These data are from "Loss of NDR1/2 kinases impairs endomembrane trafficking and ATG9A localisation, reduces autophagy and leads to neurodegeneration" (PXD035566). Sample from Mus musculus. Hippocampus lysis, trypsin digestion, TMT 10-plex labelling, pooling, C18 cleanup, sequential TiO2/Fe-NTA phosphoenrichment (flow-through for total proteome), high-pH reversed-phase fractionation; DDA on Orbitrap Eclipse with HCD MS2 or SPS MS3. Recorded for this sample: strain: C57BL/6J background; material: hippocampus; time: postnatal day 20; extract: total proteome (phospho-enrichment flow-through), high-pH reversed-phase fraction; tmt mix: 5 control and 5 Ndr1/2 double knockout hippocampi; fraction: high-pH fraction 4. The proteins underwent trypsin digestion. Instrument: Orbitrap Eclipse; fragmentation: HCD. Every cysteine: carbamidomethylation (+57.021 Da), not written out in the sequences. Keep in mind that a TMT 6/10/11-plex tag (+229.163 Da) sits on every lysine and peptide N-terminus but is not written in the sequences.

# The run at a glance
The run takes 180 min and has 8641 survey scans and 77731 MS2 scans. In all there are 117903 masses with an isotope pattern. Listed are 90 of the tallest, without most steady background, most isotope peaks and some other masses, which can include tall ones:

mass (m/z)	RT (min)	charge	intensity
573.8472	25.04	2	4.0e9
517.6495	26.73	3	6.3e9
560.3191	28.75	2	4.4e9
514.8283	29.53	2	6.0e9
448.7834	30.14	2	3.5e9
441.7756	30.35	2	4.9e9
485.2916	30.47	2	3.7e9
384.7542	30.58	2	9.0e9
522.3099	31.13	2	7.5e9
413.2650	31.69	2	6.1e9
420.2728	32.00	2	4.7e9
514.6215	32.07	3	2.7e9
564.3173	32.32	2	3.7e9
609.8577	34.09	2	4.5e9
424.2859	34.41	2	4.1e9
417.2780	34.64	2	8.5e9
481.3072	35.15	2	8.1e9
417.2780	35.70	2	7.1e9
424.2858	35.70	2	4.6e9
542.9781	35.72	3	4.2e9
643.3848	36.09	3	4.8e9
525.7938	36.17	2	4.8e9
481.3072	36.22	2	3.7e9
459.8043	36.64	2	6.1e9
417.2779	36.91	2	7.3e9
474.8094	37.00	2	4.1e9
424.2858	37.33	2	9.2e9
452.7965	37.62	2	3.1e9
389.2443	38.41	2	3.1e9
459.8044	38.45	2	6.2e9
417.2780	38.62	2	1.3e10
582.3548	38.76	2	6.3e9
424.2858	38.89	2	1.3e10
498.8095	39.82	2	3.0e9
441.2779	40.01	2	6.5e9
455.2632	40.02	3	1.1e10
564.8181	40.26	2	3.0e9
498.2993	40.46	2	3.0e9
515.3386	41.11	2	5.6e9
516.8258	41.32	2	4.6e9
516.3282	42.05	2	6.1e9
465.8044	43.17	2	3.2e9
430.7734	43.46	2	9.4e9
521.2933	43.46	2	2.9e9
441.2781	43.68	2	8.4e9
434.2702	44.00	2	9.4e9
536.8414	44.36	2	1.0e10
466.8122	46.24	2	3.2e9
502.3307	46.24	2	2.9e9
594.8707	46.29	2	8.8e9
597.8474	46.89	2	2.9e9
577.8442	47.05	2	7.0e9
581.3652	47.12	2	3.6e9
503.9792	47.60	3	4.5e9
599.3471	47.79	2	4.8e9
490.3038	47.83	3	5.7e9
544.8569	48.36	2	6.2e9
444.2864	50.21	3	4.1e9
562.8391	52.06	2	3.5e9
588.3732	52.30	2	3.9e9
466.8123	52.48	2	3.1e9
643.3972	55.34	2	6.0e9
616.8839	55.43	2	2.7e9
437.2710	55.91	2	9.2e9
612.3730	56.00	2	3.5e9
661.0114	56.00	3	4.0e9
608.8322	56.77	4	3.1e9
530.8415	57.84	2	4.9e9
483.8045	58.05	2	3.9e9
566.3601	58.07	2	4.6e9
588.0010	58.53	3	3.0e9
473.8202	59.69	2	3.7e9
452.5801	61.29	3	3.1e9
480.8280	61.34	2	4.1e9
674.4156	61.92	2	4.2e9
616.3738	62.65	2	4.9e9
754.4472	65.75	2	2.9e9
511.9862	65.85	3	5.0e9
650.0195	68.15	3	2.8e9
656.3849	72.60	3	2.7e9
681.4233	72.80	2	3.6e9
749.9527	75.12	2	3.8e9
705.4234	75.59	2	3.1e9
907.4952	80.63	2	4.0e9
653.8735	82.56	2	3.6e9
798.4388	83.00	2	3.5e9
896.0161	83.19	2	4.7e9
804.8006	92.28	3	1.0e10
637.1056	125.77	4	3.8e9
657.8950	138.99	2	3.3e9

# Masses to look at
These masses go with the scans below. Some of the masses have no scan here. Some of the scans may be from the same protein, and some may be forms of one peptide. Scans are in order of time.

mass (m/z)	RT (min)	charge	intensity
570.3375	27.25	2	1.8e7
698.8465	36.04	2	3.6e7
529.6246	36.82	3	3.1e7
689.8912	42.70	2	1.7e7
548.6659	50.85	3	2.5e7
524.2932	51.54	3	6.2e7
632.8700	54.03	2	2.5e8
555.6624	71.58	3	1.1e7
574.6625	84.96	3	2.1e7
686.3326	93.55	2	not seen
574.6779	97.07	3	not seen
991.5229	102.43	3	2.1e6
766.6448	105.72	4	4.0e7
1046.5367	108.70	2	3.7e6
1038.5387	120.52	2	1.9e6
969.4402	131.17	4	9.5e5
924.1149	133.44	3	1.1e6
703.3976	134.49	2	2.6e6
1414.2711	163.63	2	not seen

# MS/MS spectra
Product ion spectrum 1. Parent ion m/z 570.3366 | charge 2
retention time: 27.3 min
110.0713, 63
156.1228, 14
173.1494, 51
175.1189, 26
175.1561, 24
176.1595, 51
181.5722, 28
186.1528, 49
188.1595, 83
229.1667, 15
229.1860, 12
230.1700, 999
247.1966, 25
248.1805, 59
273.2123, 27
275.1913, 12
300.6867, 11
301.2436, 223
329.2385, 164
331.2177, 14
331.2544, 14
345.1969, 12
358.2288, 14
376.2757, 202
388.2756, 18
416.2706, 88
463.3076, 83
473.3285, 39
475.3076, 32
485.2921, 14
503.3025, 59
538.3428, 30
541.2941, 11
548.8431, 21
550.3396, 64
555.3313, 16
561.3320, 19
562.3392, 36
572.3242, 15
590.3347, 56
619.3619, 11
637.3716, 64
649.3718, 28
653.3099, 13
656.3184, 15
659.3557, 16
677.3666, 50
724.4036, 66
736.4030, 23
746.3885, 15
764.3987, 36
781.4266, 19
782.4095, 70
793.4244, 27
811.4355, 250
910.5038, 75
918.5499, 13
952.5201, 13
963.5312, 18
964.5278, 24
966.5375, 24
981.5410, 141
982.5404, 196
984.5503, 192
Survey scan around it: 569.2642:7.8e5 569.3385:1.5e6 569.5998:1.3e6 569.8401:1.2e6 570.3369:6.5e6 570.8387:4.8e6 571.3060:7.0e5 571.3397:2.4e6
Ions assigned:
y1 +K	376.2757
y2 +S	463.3076
y3 +S	550.3396
y4 +S	637.3716
y5 +S	724.4036
y6 +S	811.4355
b1 +V	329.2385
b2 +S	416.2706
b3 +S	503.3025
b4 +S	590.3347
b5 +S	677.3666
b6 +S	764.3987
y4-H2O	619.3619
y6-H2O	793.4244
b3-H2O	485.2921
b4-H2O	572.3242
b5-H2O	659.3557
b6-H2O	746.3885
a1	301.2436
a2	388.2756
a3	475.3076
a4	562.3392
a5	649.3718
a6	736.4030
precursor-H2O^2	561.3320
whole tag	230.1700
Peptide: VSSSSSK, probability 0.99

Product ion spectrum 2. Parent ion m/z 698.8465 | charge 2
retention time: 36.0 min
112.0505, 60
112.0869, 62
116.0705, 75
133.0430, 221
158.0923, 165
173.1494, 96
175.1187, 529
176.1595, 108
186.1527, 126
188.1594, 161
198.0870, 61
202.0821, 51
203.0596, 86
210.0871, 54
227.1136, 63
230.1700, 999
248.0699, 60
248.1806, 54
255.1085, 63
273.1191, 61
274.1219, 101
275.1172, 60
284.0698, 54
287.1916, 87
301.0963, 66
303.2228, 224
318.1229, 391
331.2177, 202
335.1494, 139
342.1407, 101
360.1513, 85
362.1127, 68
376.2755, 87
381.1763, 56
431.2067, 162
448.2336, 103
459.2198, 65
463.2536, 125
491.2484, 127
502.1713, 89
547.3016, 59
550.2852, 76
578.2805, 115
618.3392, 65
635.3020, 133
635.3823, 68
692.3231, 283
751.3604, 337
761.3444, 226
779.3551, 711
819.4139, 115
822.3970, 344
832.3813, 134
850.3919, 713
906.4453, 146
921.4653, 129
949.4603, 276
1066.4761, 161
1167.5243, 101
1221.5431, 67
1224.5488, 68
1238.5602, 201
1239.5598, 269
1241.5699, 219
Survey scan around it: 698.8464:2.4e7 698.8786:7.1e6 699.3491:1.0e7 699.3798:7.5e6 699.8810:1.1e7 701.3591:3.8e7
Ions assigned:
y1 +R	175.1187
y2 +C	335.1494
y3 +L	448.2336
y4 +V	547.3016
y5 +A	618.3392
y8 +GGS	819.4139
y9 +S	906.4453
y10 +C	1066.4761
b1 +T	331.2177
b2 +C	491.2484
b3 +S	578.2805
b4 +G	635.3020
b5 +G	692.3231
b6 +S	779.3551
b7 +A	850.3919
b8 +V	949.4603
y1-NH3	158.0923
y2-NH3	318.1229
y3-NH3	431.2067
b6-H2O	761.3444
b7-H2O	832.3813
a1	303.2228
a2	463.2536
a3	550.2852
a6	751.3604
a7	822.3970
a8	921.4653
internal SGG	202.0821
internal CS	248.0699
internal GGSA	273.1191
internal LC	274.1219
internal CSGG	362.1127
imm R-NH3	112.0869
imm C(cam)	133.0430
whole tag	230.1700
Peptide: TCSGGSAVLCR, probability 0.99

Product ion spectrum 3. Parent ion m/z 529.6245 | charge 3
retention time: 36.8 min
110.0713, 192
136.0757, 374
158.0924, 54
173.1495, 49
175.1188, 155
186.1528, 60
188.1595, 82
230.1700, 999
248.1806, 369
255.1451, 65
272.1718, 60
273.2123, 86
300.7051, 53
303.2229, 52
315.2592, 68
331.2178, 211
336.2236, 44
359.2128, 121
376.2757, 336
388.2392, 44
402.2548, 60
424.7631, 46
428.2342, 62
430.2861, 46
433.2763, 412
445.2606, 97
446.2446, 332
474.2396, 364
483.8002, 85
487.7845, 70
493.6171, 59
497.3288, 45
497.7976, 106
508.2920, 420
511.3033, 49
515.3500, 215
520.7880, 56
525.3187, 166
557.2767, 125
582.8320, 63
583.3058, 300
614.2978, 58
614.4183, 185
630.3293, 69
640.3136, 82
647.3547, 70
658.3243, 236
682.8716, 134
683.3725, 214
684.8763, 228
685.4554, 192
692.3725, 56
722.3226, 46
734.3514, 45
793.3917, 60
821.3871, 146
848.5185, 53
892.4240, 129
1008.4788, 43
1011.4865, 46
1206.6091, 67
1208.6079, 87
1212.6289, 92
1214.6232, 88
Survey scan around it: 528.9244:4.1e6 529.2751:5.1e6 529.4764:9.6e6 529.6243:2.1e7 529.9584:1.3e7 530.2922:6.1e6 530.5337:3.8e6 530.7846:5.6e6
Ions assigned:
y1 +K	376.2757
y5^2	433.2763
y6^2 +T	483.8002
b1 +E	359.2128
b2 +D	474.2396
b4 +M[+15.9949]T	722.3226
y2-NH3	515.3500
y3-NH3	614.4183
y4-NH3	685.4554
y5-NH3	848.5185
y5-NH3^2	424.7631
b3-CH4SO	557.2767
b4-CH4SO	658.3243
b5-CH4SO	821.3871
b6-CH4SO	892.4240
a1	331.2178
a2	446.2446
precursor-CH4SO^3	508.2920
imm Y	136.0757
whole tag	230.1700
Peptide: EDM[+15.9949]TYAVRK, probability 0.99

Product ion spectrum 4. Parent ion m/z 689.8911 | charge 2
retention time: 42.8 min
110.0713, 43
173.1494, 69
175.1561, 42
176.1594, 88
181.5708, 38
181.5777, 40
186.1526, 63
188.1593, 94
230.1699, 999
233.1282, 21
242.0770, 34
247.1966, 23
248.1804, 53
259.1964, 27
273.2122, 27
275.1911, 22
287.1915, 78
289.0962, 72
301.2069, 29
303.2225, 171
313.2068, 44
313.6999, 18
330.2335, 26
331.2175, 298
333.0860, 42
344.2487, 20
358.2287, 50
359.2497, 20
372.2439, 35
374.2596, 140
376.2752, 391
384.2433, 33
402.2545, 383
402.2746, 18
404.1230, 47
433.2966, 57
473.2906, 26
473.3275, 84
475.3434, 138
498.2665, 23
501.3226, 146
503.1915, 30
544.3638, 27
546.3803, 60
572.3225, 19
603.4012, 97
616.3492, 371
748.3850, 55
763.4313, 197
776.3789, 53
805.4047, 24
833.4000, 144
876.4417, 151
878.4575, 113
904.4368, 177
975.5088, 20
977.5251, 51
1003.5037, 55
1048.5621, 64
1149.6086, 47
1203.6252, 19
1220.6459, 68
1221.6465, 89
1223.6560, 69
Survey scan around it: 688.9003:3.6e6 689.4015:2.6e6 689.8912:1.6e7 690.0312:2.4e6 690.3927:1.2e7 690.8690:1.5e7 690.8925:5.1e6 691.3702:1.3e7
Ions assigned:
y1 +K	376.2752
y2 +V	475.3434
y3 +A	546.3803
y4 +G	603.4012
y5 +C	763.4313
y6 +D	878.4575
y7 +V	977.5251
y8 +A	1048.5621
b1 +T	331.2175
b2 +A	402.2545
b3 +V	501.3226
b4 +D	616.3492
b5 +C	776.3789
b6 +G	833.4000
b7 +A	904.4368
b8 +V	1003.5037
y1-NH3	359.2497
b2-H2O	384.2433
a1	303.2225
a2	374.2596
a3	473.3275
a5	748.3850
a6	805.4047
a7	876.4417
a8	975.5088
internal CGA	289.0962
internal DCG	333.0860
internal DCGA	404.1230
whole tag	230.1699
Peptide: TAVDCGAVK, probability 0.99

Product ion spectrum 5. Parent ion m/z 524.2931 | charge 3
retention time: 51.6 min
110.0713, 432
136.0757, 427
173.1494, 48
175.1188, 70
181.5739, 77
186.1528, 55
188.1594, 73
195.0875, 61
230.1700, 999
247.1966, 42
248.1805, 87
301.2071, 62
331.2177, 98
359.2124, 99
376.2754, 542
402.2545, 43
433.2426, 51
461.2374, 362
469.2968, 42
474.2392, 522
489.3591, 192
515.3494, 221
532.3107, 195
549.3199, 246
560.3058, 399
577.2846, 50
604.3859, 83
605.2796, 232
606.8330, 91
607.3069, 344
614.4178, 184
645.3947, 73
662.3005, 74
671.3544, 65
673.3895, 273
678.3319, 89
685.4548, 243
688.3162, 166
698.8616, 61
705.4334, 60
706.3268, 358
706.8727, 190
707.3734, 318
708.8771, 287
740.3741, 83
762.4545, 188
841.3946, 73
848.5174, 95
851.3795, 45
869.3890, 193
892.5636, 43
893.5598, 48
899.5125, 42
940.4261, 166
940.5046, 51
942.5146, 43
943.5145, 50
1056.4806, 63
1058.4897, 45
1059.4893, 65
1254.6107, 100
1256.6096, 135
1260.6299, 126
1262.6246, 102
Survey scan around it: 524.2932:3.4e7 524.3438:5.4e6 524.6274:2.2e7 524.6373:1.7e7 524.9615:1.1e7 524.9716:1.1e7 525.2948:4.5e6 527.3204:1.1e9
Compared with scan 3, the neutral mass is about 15.99 Da lighter. Recurring here: that scan's b1, b2 and y1. Shifted by that mass: scan 3's b4 to 706.3268.
Ions assigned:
y1 +K	376.2754
y7^2	549.3199
y8^2 +D	606.8330
b1 +E	359.2124
b2 +D	474.2392
b3 +M	605.2796
b4 +T	706.3268
b5 +Y	869.3890
b6 +A	940.4261
y2-NH3	515.3494
y3-NH3	614.4178
y4-NH3	685.4548
y5-NH3	848.5174
b4-H2O	688.3162
b5-H2O	851.3795
a1	331.2177
a3	577.2846
a4	678.3319
a5	841.3946
imm Y	136.0757
whole tag	230.1700
Peptide: EDMTYAVRK, probability 0.99

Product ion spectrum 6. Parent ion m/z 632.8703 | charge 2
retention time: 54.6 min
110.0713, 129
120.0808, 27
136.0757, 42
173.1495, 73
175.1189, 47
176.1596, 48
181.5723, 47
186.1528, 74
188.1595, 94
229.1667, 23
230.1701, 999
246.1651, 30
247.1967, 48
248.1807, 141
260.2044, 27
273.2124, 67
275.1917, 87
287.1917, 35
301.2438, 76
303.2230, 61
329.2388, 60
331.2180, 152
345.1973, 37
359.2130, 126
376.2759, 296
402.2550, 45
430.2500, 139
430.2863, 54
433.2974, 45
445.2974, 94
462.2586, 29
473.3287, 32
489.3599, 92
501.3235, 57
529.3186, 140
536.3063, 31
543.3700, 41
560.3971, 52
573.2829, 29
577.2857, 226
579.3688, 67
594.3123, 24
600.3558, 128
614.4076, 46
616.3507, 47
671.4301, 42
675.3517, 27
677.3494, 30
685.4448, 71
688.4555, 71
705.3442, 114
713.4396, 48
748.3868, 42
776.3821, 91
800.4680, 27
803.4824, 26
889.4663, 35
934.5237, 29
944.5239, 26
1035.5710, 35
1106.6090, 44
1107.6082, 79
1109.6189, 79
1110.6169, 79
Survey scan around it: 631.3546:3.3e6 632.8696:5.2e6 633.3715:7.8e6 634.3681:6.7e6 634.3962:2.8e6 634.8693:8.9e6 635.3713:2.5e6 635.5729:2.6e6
Ions assigned:
y1 +K	376.2759
y2 +L	489.3599
y3 +A	560.3971
y4 +Q	688.4555
y5 +D	803.4824
y6 +M	934.5237
b1 +T	331.2180
b2 +M	462.2586
b3 +D	577.2857
b4 +Q	705.3442
b5 +A	776.3821
b6 +L	889.4663
y3-NH3	543.3700
y4-NH3	671.4301
a1	303.2230
a4	677.3494
a5	748.3868
whole tag	230.1701
Peptide: TMDQALK, probability 0.99

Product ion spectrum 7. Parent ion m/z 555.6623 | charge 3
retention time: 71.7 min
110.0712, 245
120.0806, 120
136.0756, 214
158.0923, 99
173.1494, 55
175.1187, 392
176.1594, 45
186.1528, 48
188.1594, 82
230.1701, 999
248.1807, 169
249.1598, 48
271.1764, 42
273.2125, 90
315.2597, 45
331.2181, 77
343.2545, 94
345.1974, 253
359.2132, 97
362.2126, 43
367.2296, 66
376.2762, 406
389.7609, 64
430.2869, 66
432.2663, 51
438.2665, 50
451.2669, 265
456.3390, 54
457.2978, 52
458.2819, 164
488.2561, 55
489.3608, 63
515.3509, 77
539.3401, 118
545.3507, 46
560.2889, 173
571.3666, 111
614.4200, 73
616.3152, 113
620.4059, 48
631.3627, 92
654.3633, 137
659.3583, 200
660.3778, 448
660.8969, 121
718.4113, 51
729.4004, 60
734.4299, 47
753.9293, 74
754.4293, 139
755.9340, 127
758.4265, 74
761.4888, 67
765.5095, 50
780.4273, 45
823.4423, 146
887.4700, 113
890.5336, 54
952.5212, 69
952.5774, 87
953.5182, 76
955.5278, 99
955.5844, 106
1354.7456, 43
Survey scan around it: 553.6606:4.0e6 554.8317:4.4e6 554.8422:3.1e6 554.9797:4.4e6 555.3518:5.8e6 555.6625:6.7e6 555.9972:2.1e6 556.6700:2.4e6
Ions assigned:
y1 +K	376.2762
y4^2 +FVR	389.7609
y10^2	660.8969
b1 +D	345.1974
b4 +GTG	560.2889
b5 +V	659.3583
b6 +V	758.4265
b7 +E	887.4700
y2-NH3	515.3509
y3-NH3	614.4200
y4-NH3	761.4888
y5-NH3	890.5336
a5	631.3627
imm F	120.0806
whole tag	230.1701
Peptide: DGTGVVEFVRK, probability 0.99

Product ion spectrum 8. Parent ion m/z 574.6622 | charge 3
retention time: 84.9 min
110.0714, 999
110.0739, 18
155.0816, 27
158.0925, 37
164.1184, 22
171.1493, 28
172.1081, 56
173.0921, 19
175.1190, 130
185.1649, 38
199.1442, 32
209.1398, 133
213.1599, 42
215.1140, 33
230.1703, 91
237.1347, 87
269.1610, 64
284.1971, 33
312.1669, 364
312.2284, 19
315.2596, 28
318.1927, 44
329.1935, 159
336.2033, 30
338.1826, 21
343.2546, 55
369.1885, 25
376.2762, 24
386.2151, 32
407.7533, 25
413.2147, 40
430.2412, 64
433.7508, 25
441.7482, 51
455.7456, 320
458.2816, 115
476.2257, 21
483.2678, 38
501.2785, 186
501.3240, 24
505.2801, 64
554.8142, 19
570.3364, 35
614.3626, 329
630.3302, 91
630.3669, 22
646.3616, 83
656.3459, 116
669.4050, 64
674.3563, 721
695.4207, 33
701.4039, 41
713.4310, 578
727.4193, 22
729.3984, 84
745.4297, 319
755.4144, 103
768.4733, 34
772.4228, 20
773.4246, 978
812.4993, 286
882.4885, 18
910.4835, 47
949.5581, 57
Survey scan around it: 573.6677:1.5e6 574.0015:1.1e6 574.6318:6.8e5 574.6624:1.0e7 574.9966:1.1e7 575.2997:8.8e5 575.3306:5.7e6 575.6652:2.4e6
Ions assigned:
y1 +R	175.1190
y3 +PG	329.1935
y4 +T	430.2412
y5 +A	501.2785
y6 +I	614.3626
y7 +V	713.4310
y8 +V	812.4993
y9 +H	949.5581
b1 +L	343.2546
b2 +D	458.2816
b4 +DT	674.3563
b5 +V	773.4246
b6 +H	910.4835
b6^2	455.7456
b7^2 +V	505.2801
b8^2 +V	554.8142
y1-NH3	158.0925
y2-NH3	215.1140
y3-NH3	312.1669
y4-NH3	413.2147
y5-H2O	483.2678
y7-H2O	695.4207
b4-H2O	656.3459
b5-H2O	755.4144
a1	315.2596
a4	646.3616
a5	745.4297
a6	882.4885
internal PG	155.0816
internal VV-CO	171.1493
internal AT	173.0921
internal VI-CO	185.1649
internal VV	199.1442
internal VH-CO	209.1398
internal VI	213.1599
internal VH	237.1347
internal VIA	284.1971
internal VVI	312.2284
internal VHV	336.2033
internal TVH	338.1826
imm H	110.0714
whole tag	230.1703
Peptide: LDDTVHVVIATPGR, probability 0.99

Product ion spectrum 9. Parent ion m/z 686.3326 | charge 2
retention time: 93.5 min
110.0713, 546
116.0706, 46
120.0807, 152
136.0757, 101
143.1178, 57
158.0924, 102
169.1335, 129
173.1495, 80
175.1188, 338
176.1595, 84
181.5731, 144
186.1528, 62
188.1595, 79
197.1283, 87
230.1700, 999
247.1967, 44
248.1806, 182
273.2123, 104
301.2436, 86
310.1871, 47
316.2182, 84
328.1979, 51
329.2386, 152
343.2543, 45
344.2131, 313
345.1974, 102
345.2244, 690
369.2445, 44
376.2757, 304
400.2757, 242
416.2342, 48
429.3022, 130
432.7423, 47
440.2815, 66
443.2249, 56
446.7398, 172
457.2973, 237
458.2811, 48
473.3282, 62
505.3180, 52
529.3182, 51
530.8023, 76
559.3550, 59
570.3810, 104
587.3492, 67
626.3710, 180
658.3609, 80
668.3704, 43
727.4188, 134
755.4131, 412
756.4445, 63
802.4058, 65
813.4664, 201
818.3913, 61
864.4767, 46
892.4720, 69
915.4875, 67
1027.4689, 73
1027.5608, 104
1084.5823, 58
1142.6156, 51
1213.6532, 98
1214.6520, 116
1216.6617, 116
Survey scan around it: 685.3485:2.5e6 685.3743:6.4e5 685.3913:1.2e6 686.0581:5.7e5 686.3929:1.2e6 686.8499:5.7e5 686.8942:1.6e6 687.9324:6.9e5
Ions assigned:
y1 +R	175.1188
y8	1027.4689
b1 +D	345.1974
b2 +A	416.2342
b3 +I	529.3182
b4 +E	658.3609
b5 +C	818.3913
y1-NH3	158.0924
imm F	120.0807
whole tag	230.1700
Peptide: DAIECFMTR, probability 0.90

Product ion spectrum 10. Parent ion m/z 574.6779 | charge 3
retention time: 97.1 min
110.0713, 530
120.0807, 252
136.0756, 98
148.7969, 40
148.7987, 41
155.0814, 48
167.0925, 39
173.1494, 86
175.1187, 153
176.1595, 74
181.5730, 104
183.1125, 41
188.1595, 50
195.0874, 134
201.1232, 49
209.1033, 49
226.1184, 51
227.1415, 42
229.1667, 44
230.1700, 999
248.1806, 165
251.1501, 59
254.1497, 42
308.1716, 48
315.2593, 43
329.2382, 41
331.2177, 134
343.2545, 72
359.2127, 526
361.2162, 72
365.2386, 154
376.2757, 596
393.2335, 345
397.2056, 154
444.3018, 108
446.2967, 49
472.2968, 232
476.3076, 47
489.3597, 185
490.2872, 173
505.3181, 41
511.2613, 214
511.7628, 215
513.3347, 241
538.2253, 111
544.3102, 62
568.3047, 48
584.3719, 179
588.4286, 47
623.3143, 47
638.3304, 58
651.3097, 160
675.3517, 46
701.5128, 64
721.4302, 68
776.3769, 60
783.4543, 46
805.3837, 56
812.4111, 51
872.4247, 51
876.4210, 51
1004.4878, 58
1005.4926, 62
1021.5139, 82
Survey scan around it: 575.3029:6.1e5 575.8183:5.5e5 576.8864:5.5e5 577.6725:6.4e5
Ions assigned:
y1 +K	376.2757
y2 +L	489.3597
y3 +V	588.4286
y4 +L	701.5128
b1 +Y	393.2335
b4^2 +RED	397.2056
b6 +LD	1021.5139
b6^2	511.2613
b4-NH3	776.3769
b6-NH3	1004.4878
a1	365.2386
imm Y	136.0756
whole tag	230.1700
b6^2 13C	511.7628
b6-NH3 13C	1005.4926
Peptide: YREDLDLVLK, probability 0.99

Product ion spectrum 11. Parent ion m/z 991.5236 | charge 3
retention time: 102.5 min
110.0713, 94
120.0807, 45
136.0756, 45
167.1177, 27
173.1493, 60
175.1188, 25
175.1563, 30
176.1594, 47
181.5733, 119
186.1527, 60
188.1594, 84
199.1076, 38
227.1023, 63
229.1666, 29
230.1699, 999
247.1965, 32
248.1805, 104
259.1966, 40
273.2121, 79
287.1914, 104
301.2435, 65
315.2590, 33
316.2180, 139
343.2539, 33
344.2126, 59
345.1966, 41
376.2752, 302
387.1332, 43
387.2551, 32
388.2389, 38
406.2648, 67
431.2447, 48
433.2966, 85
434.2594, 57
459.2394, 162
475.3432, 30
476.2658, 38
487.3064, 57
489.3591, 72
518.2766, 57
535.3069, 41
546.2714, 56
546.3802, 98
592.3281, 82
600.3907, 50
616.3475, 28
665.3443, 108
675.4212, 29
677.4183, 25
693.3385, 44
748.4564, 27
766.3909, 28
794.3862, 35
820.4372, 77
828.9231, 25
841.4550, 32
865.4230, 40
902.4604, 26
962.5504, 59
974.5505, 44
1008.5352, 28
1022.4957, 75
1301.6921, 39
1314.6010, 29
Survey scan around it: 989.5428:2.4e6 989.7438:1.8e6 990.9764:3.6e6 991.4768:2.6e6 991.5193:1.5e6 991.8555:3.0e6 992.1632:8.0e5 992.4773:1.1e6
Ions assigned:
y1 +K	376.2752
y2 +L	489.3591
y4 +CV	748.4564
y6 +PE	974.5505
y9 +PET	1301.6921
b1 +G	287.1914
b2 +F	434.2594
b3 +T	535.3069
b4 +G	592.3281
b6 +ID	820.4372
b8 +SD	1022.4957
b10 +YE	1314.6010
a1	259.1966
a2	406.2648
internal PEC	387.1332
imm F	120.0807
imm Y	136.0756
whole tag	230.1699
Peptide: GFTGIDSDYEKPETPECVLK, probability 0.99

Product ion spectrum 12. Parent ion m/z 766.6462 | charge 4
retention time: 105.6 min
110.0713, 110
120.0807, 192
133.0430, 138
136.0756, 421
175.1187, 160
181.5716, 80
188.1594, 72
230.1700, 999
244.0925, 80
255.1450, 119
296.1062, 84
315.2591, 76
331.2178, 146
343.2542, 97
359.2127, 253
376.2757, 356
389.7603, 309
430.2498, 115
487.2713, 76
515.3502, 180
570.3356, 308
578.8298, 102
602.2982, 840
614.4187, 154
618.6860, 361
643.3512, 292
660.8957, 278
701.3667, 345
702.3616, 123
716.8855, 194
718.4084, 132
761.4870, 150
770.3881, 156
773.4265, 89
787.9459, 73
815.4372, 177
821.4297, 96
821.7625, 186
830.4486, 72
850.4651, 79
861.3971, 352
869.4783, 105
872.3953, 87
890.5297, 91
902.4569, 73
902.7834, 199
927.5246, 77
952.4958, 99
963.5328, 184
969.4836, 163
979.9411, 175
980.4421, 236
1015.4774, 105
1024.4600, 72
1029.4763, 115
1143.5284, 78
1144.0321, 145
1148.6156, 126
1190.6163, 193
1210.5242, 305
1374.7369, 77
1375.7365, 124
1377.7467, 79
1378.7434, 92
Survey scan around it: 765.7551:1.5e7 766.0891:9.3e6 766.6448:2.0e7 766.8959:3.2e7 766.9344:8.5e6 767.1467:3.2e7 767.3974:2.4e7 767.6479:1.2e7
Relative to scan 7, this peptide measures about 1398.59 Da heavier. Shared peaks include scan 7's y1, y4^2 and y10^2.
Ions assigned:
y1 +K	376.2757
y4^2 +FVR	389.7603
y10^2	660.8957
y11^2 +D	718.4084
y14^2 +VYR	927.5246
y14^3	618.6860
y19^3	821.4297
y22^3 +AGD	902.4569
b1 +E	359.2127
b2 +A	430.2498
b3 +G	487.2713
b4 +D	602.2982
b5 +V	701.3667
b6 +C	861.3971
b7 +Y	1024.4600
b9 +AD	1210.5242
b13^2	872.3953
b16^2 +GTG	979.9411
b17^2 +V	1029.4763
b19^2 +VE	1143.5284
y2-NH3	515.3502
y3-NH3	614.4187
y4-NH3	761.4870
y5-NH3	890.5297
y12-NH3^2	787.9459
y13-NH3^2	869.4783
a1	331.2178
internal AGD	244.0925
imm F	120.0807
imm C(cam)	133.0430
imm Y	136.0756
whole tag	230.1700
y19^3 13C	821.7625
y22^3 13C	902.7834
b16^2 13C	980.4421
b19^2 13C	1144.0321
Peptide: EAGDVCYADVYRDGTGVVEFVRK, probability 0.99
Probable second peptide in the scan: ITQYLDAGGIPR, 2+, precursor 766.93. Ions: y1 175.1187, y6 570.3356, b6 963.5328, b9 1148.6156, y11 1190.6163

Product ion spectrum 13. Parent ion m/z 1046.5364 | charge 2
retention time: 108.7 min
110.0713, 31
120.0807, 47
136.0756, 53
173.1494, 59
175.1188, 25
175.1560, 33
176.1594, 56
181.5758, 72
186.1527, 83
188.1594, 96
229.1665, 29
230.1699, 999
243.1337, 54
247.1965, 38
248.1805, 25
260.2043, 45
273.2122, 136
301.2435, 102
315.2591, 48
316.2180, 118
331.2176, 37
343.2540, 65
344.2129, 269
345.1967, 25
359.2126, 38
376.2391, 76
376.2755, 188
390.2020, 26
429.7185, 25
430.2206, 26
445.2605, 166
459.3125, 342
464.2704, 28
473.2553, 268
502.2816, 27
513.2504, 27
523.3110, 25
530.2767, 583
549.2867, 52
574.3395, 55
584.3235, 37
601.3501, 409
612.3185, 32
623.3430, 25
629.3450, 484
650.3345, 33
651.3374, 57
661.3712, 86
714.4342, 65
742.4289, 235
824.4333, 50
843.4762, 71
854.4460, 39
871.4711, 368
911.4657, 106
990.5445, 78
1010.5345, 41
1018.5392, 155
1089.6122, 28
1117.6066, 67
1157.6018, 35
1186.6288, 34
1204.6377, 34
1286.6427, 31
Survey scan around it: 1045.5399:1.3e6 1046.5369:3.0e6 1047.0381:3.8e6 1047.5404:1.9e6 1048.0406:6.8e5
Ions assigned:
y1 +K	376.2755
y2 +M[+15.9949]	523.3110
b1 +N	344.2129
b2 +E	473.2553
b3 +G	530.2767
b4 +V	629.3450
b5 +I	742.4289
b6 +E	871.4711
b7 +F	1018.5392
b8 +V	1117.6066
b9 +S	1204.6377
y2-CH4SO	459.3125
y3-CH4SO	574.3395
y4-CH4SO	661.3712
y5-CH4SO	824.4333
y6-CH4SO	911.4657
y7-CH4SO	1010.5345
y8-CH4SO	1157.6018
y9-CH4SO	1286.6427
b3-NH3	513.2504
b4-NH3	612.3185
b6-NH3	854.4460
b9-H2O	1186.6288
a1	316.2180
a2	445.2605
a3	502.2816
a4	601.3501
a5	714.4342
a6	843.4762
a7	990.5445
a8	1089.6122
internal IE	243.1337
internal IEF	390.2020
imm F	120.0807
imm Y	136.0756
whole tag	230.1699
Peptide: NEGVIEFVSYSDM[+15.9949]K, probability 0.99

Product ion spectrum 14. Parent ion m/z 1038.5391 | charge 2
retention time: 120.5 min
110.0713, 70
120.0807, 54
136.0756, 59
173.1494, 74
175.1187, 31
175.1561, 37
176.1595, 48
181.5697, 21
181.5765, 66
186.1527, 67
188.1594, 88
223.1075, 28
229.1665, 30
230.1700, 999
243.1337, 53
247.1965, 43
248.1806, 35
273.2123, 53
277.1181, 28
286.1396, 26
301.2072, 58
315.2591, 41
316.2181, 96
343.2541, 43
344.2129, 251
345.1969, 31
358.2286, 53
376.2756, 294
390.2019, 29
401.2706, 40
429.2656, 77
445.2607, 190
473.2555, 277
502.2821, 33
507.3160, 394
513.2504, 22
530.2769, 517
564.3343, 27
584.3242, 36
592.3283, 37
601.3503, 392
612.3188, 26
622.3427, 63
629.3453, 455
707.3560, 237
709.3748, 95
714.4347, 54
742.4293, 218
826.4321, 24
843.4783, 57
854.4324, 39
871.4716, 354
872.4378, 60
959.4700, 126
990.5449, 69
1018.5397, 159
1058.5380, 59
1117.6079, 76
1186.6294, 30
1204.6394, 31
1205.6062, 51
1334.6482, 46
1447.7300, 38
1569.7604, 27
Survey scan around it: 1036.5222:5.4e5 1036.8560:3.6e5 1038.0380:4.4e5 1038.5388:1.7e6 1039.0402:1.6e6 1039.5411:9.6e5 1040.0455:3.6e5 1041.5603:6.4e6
Against scan 13, this peptide measures about 15.99 Da lighter. The peaks in common include that scan's b3, b4, b5, b6, b7, b8, b9 and y1. Shifted by that mass: that scan's y2 to 507.3160.
Ions assigned:
y1 +K	376.2756
y2 +M	507.3160
y3 +D	622.3427
y4 +S	709.3748
y5 +Y	872.4378
y6 +S	959.4700
y7 +V	1058.5380
y8 +F	1205.6062
y9 +E	1334.6482
y10 +I	1447.7300
b1 +N	344.2129
b2 +E	473.2555
b3 +G	530.2769
b4 +V	629.3453
b5 +I	742.4293
b6 +E	871.4716
b7 +F	1018.5397
b8 +V	1117.6079
b9 +S	1204.6394
b12 +YSD	1569.7604
b3-NH3	513.2504
b4-NH3	612.3188
b9-H2O	1186.6294
a1	316.2181
a2	445.2607
a3	502.2821
a4	601.3503
a5	714.4347
a6	843.4783
a7	990.5449
internal IE	243.1337
internal EF	277.1181
internal EGV	286.1396
internal IEF	390.2019
imm F	120.0807
imm Y	136.0756
whole tag	230.1700
Peptide: NEGVIEFVSYSDMK, probability 0.99

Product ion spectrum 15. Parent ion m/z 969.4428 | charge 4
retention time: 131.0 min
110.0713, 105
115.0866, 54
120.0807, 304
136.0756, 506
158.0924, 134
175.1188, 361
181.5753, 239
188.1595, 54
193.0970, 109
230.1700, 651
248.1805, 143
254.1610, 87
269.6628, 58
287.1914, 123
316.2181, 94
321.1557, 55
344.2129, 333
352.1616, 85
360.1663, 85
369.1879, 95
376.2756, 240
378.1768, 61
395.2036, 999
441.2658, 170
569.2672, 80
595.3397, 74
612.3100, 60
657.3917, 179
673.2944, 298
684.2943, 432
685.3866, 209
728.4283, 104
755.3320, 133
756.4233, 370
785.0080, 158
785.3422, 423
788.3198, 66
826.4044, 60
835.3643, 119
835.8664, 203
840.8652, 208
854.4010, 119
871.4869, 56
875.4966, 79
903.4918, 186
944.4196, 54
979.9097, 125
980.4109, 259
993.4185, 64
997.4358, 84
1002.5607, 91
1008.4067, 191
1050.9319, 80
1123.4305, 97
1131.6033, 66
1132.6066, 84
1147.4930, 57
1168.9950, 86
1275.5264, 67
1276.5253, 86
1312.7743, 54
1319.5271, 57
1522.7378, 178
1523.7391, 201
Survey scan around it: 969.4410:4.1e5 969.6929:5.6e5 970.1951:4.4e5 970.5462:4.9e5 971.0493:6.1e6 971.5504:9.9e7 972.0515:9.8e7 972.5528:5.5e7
Ions assigned:
y1 +R	175.1188
y3 +GY	395.2036
y5 +YD	673.2944
y6 +D	788.3198
y8 +GY	1008.4067
y9 +D	1123.4305
y14^2	835.3643
y20^3	785.0080
b1 +G	287.1914
b2 +G	344.2129
b3 +P	441.2658
b5 +PF	685.3866
b6 +A	756.4233
b7 +F	903.4918
b8 +V	1002.5607
b9 +E	1131.6033
b12 +FED	1522.7378
y1-NH3	158.0924
y2-NH3	321.1557
y3-NH3	378.1768
y11-NH3	1319.5271
a2	316.2181
a5	657.3917
a6	728.4283
a7	875.4966
internal PR	254.1610
internal DPR	369.1879
internal PRDAE	569.2672
internal PRDAED	684.2943
imm F	120.0807
imm Y	136.0756
whole tag	230.1700
y20^3 13C	785.3422
y14^2 13C	835.8664
b9 13C	1132.6066
b12 13C	1523.7391
Peptide: GGPPFAFVEFEDPRDAEDAVYGRDGYDYDGYR, probability 0.99

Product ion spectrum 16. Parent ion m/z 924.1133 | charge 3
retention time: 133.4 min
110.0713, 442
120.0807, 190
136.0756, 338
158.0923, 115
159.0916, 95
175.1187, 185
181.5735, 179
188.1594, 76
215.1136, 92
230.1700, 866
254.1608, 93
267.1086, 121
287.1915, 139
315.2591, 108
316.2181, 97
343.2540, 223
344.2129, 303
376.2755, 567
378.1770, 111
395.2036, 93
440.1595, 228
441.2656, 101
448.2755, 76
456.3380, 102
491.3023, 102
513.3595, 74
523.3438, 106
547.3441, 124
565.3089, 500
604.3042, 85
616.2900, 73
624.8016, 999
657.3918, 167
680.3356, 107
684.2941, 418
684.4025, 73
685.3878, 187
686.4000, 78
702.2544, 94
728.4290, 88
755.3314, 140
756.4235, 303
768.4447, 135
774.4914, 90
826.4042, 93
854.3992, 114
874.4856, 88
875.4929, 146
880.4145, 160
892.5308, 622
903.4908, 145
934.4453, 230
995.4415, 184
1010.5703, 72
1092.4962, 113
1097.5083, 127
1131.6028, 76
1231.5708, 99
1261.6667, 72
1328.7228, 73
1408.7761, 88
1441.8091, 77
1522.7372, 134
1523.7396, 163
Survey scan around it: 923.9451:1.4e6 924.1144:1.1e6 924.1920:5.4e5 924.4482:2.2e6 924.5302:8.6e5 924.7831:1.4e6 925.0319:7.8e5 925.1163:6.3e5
Relative to scan 15, the neutral mass is about 1104.42 Da lighter. Recurring here: scan 15's b2, b3, b5, b6, b7, b9, b12 and y1.
Ions assigned:
y1 +R	175.1187
y3 +YG	395.2036
y5 +AV	565.3089
y6 +D	680.3356
y8 +AE	880.4145
y9 +D	995.4415
y11^2 +PR	624.8016
b1 +G	287.1915
b2 +G	344.2129
b3 +P	441.2656
b5 +PF	685.3878
b6 +A	756.4235
b7 +F	903.4908
b9 +VE	1131.6028
b12 +FED	1522.7372
y1-NH3	158.0923
y2-NH3	215.1136
y3-NH3	378.1770
y11-NH3	1231.5708
y11-NH3^2	616.2900
a2	316.2181
a5	657.3918
a6	728.4290
a7	875.4929
internal PR	254.1608
internal PRDAED	684.2941
imm F	120.0807
imm Y	136.0756
whole tag	230.1700
b12 13C	1523.7396
Peptide: GGPPFAFVEFEDPRDAEDAVYGR, probability 0.99

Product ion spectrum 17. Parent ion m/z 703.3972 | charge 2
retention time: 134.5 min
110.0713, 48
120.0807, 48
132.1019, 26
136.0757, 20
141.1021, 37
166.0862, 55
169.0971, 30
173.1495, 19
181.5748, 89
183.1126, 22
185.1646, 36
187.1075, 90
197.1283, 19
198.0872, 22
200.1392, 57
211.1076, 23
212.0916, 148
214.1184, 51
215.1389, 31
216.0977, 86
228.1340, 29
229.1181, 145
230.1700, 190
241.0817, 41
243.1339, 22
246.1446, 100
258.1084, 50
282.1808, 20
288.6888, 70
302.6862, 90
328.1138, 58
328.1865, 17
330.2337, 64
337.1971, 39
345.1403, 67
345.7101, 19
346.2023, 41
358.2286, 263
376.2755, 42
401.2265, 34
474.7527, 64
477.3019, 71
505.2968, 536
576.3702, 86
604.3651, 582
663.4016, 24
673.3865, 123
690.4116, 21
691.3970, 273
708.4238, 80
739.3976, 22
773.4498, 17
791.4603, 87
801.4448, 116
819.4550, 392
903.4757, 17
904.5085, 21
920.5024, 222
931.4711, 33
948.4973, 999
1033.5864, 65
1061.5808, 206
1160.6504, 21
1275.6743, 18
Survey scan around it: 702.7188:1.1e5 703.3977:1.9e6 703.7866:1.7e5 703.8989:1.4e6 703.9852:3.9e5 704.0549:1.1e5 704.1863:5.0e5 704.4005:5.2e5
Ions assigned:
y1 +L	132.1019
y2 +N	246.1446
b1 +Q	358.2286
b2 +F	505.2968
b3 +V	604.3651
b4 +S	691.3970
b5 +Q	819.4550
b6 +E	948.4973
b7 +L	1061.5808
b8 +V	1160.6504
y2-H2O	228.1340
y2-NH3	229.1181
y3-NH3	328.1865
b4-H2O	673.3865
b5-H2O	801.4448
b6-NH3	931.4711
a1	330.2337
a2	477.3019
a3	576.3702
a4	663.4016
a5	791.4603
a6	920.5024
a7	1033.5864
internal VS-H2O	169.0971
internal VS	187.1075
internal SQ-H2O	198.0872
internal VN	214.1184
internal EL-CO	215.1389
internal SQ	216.0977
internal EL	243.1339
internal QE	258.1084
internal SQE	345.1403
imm F	120.0807
whole tag	230.1700
Peptide: QFVSQELVNL, probability 0.99

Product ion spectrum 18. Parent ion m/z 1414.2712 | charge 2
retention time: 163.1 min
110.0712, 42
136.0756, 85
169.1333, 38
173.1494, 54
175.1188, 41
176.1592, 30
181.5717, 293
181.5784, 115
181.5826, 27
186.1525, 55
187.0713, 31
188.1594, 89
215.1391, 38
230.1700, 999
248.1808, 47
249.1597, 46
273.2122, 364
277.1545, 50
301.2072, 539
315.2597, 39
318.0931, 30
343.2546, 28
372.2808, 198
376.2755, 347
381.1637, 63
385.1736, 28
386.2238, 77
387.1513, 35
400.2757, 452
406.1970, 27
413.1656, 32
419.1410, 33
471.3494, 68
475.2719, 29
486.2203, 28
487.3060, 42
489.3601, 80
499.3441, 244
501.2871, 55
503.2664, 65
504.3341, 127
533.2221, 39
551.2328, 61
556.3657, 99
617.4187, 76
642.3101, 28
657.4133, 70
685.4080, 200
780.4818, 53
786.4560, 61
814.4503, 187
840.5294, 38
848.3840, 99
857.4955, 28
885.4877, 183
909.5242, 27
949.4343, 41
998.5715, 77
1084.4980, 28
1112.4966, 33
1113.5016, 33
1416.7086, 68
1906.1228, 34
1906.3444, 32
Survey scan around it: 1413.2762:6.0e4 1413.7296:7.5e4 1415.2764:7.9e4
Ions assigned:
y1 +K	376.2755
y2 +Q	504.3341
y3 +L	617.4187
b1 +A	301.2072
b2 +V	400.2757
b3 +V	499.3441
b4 +G	556.3657
b5 +E	685.4080
b6 +E	814.4503
b7 +A	885.4877
b8 +L	998.5715
y2-NH3	487.3060
a1	273.2122
a2	372.2808
a3	471.3494
a5	657.4133
a6	786.4560
a7	857.4955
internal GE	187.0713
internal LT	215.1391
internal LY-CO	249.1597
internal LY	277.1545
internal GEEA	387.1513
internal YLE	406.1970
imm Y	136.0756
whole tag	230.1700
Peptide: AVVGEEALTSEDLLYLEFLQK as its M+2 isotope, probability 0.90

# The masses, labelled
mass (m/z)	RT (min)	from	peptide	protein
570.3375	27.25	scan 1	VSSSSSK	a variant or close relative of Srsf4
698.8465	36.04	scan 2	TCSGGSAVLCR	Psap
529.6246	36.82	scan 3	EDM[+15.9949]TYAVRK	Srsf1
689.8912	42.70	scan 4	TAVDCGAVK	Psap
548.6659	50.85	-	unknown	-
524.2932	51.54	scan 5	EDMTYAVRK	Srsf1
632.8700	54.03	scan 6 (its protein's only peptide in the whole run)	TMDQALK	Tpm2 (or a close relative) (rests on one peptide)
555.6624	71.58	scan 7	DGTGVVEFVRK	Srsf1
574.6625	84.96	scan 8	LDDTVHVVIATPGR	Ddx6
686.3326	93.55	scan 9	DAIECFMTR	Abhd17b
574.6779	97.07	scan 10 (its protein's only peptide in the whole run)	YREDLDLVLK	Abcc1 (rests on one peptide)
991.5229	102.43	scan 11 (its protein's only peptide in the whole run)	GFTGIDSDYEKPETPECVLK	Papss2 (rests on one peptide)
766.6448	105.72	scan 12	EAGDVCYADVYRDGTGVVEFVRK	Srsf1
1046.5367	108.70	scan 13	NEGVIEFVSYSDM[+15.9949]K	Srsf4
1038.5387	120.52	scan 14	NEGVIEFVSYSDMK	Srsf4
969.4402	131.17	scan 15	GGPPFAFVEFEDPRDAEDAVYGRDGYDYDGYR	Srsf1
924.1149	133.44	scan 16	GGPPFAFVEFEDPRDAEDAVYGR	Srsf1
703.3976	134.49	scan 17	QFVSQELVNL	Abhd17b
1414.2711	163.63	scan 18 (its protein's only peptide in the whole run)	AVVGEEALTSEDLLYLEFLQK as its M+2 isotope	Atp6v1b1 (rests on one peptide)

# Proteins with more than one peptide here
- Scans 1, 13 and 14: 2 peptides of Serine/arginine-rich splicing factor 4 (Srsf4, Q8VE97) or of its close relatives.
- Scans 2 and 4: 2 peptides of Prosaposin (Psap, Q61207). These scans cover residues 24-34 and 38-46 of its 557 residues.
- Scans 3, 5, 7, 12, 15 and 16: 5 peptides of Serine/arginine-rich splicing factor 1 (Srsf1, Q6PDM2). These scans cover residues 52-83 and 143-174 of its 248 residues.
- Scans 9 and 17: 2 peptides of Alpha/beta hydrolase domain-containing protein 17B (Abhd17b, Q7M759). These scans cover residues 64-72 and 279-288 of its 288 residues.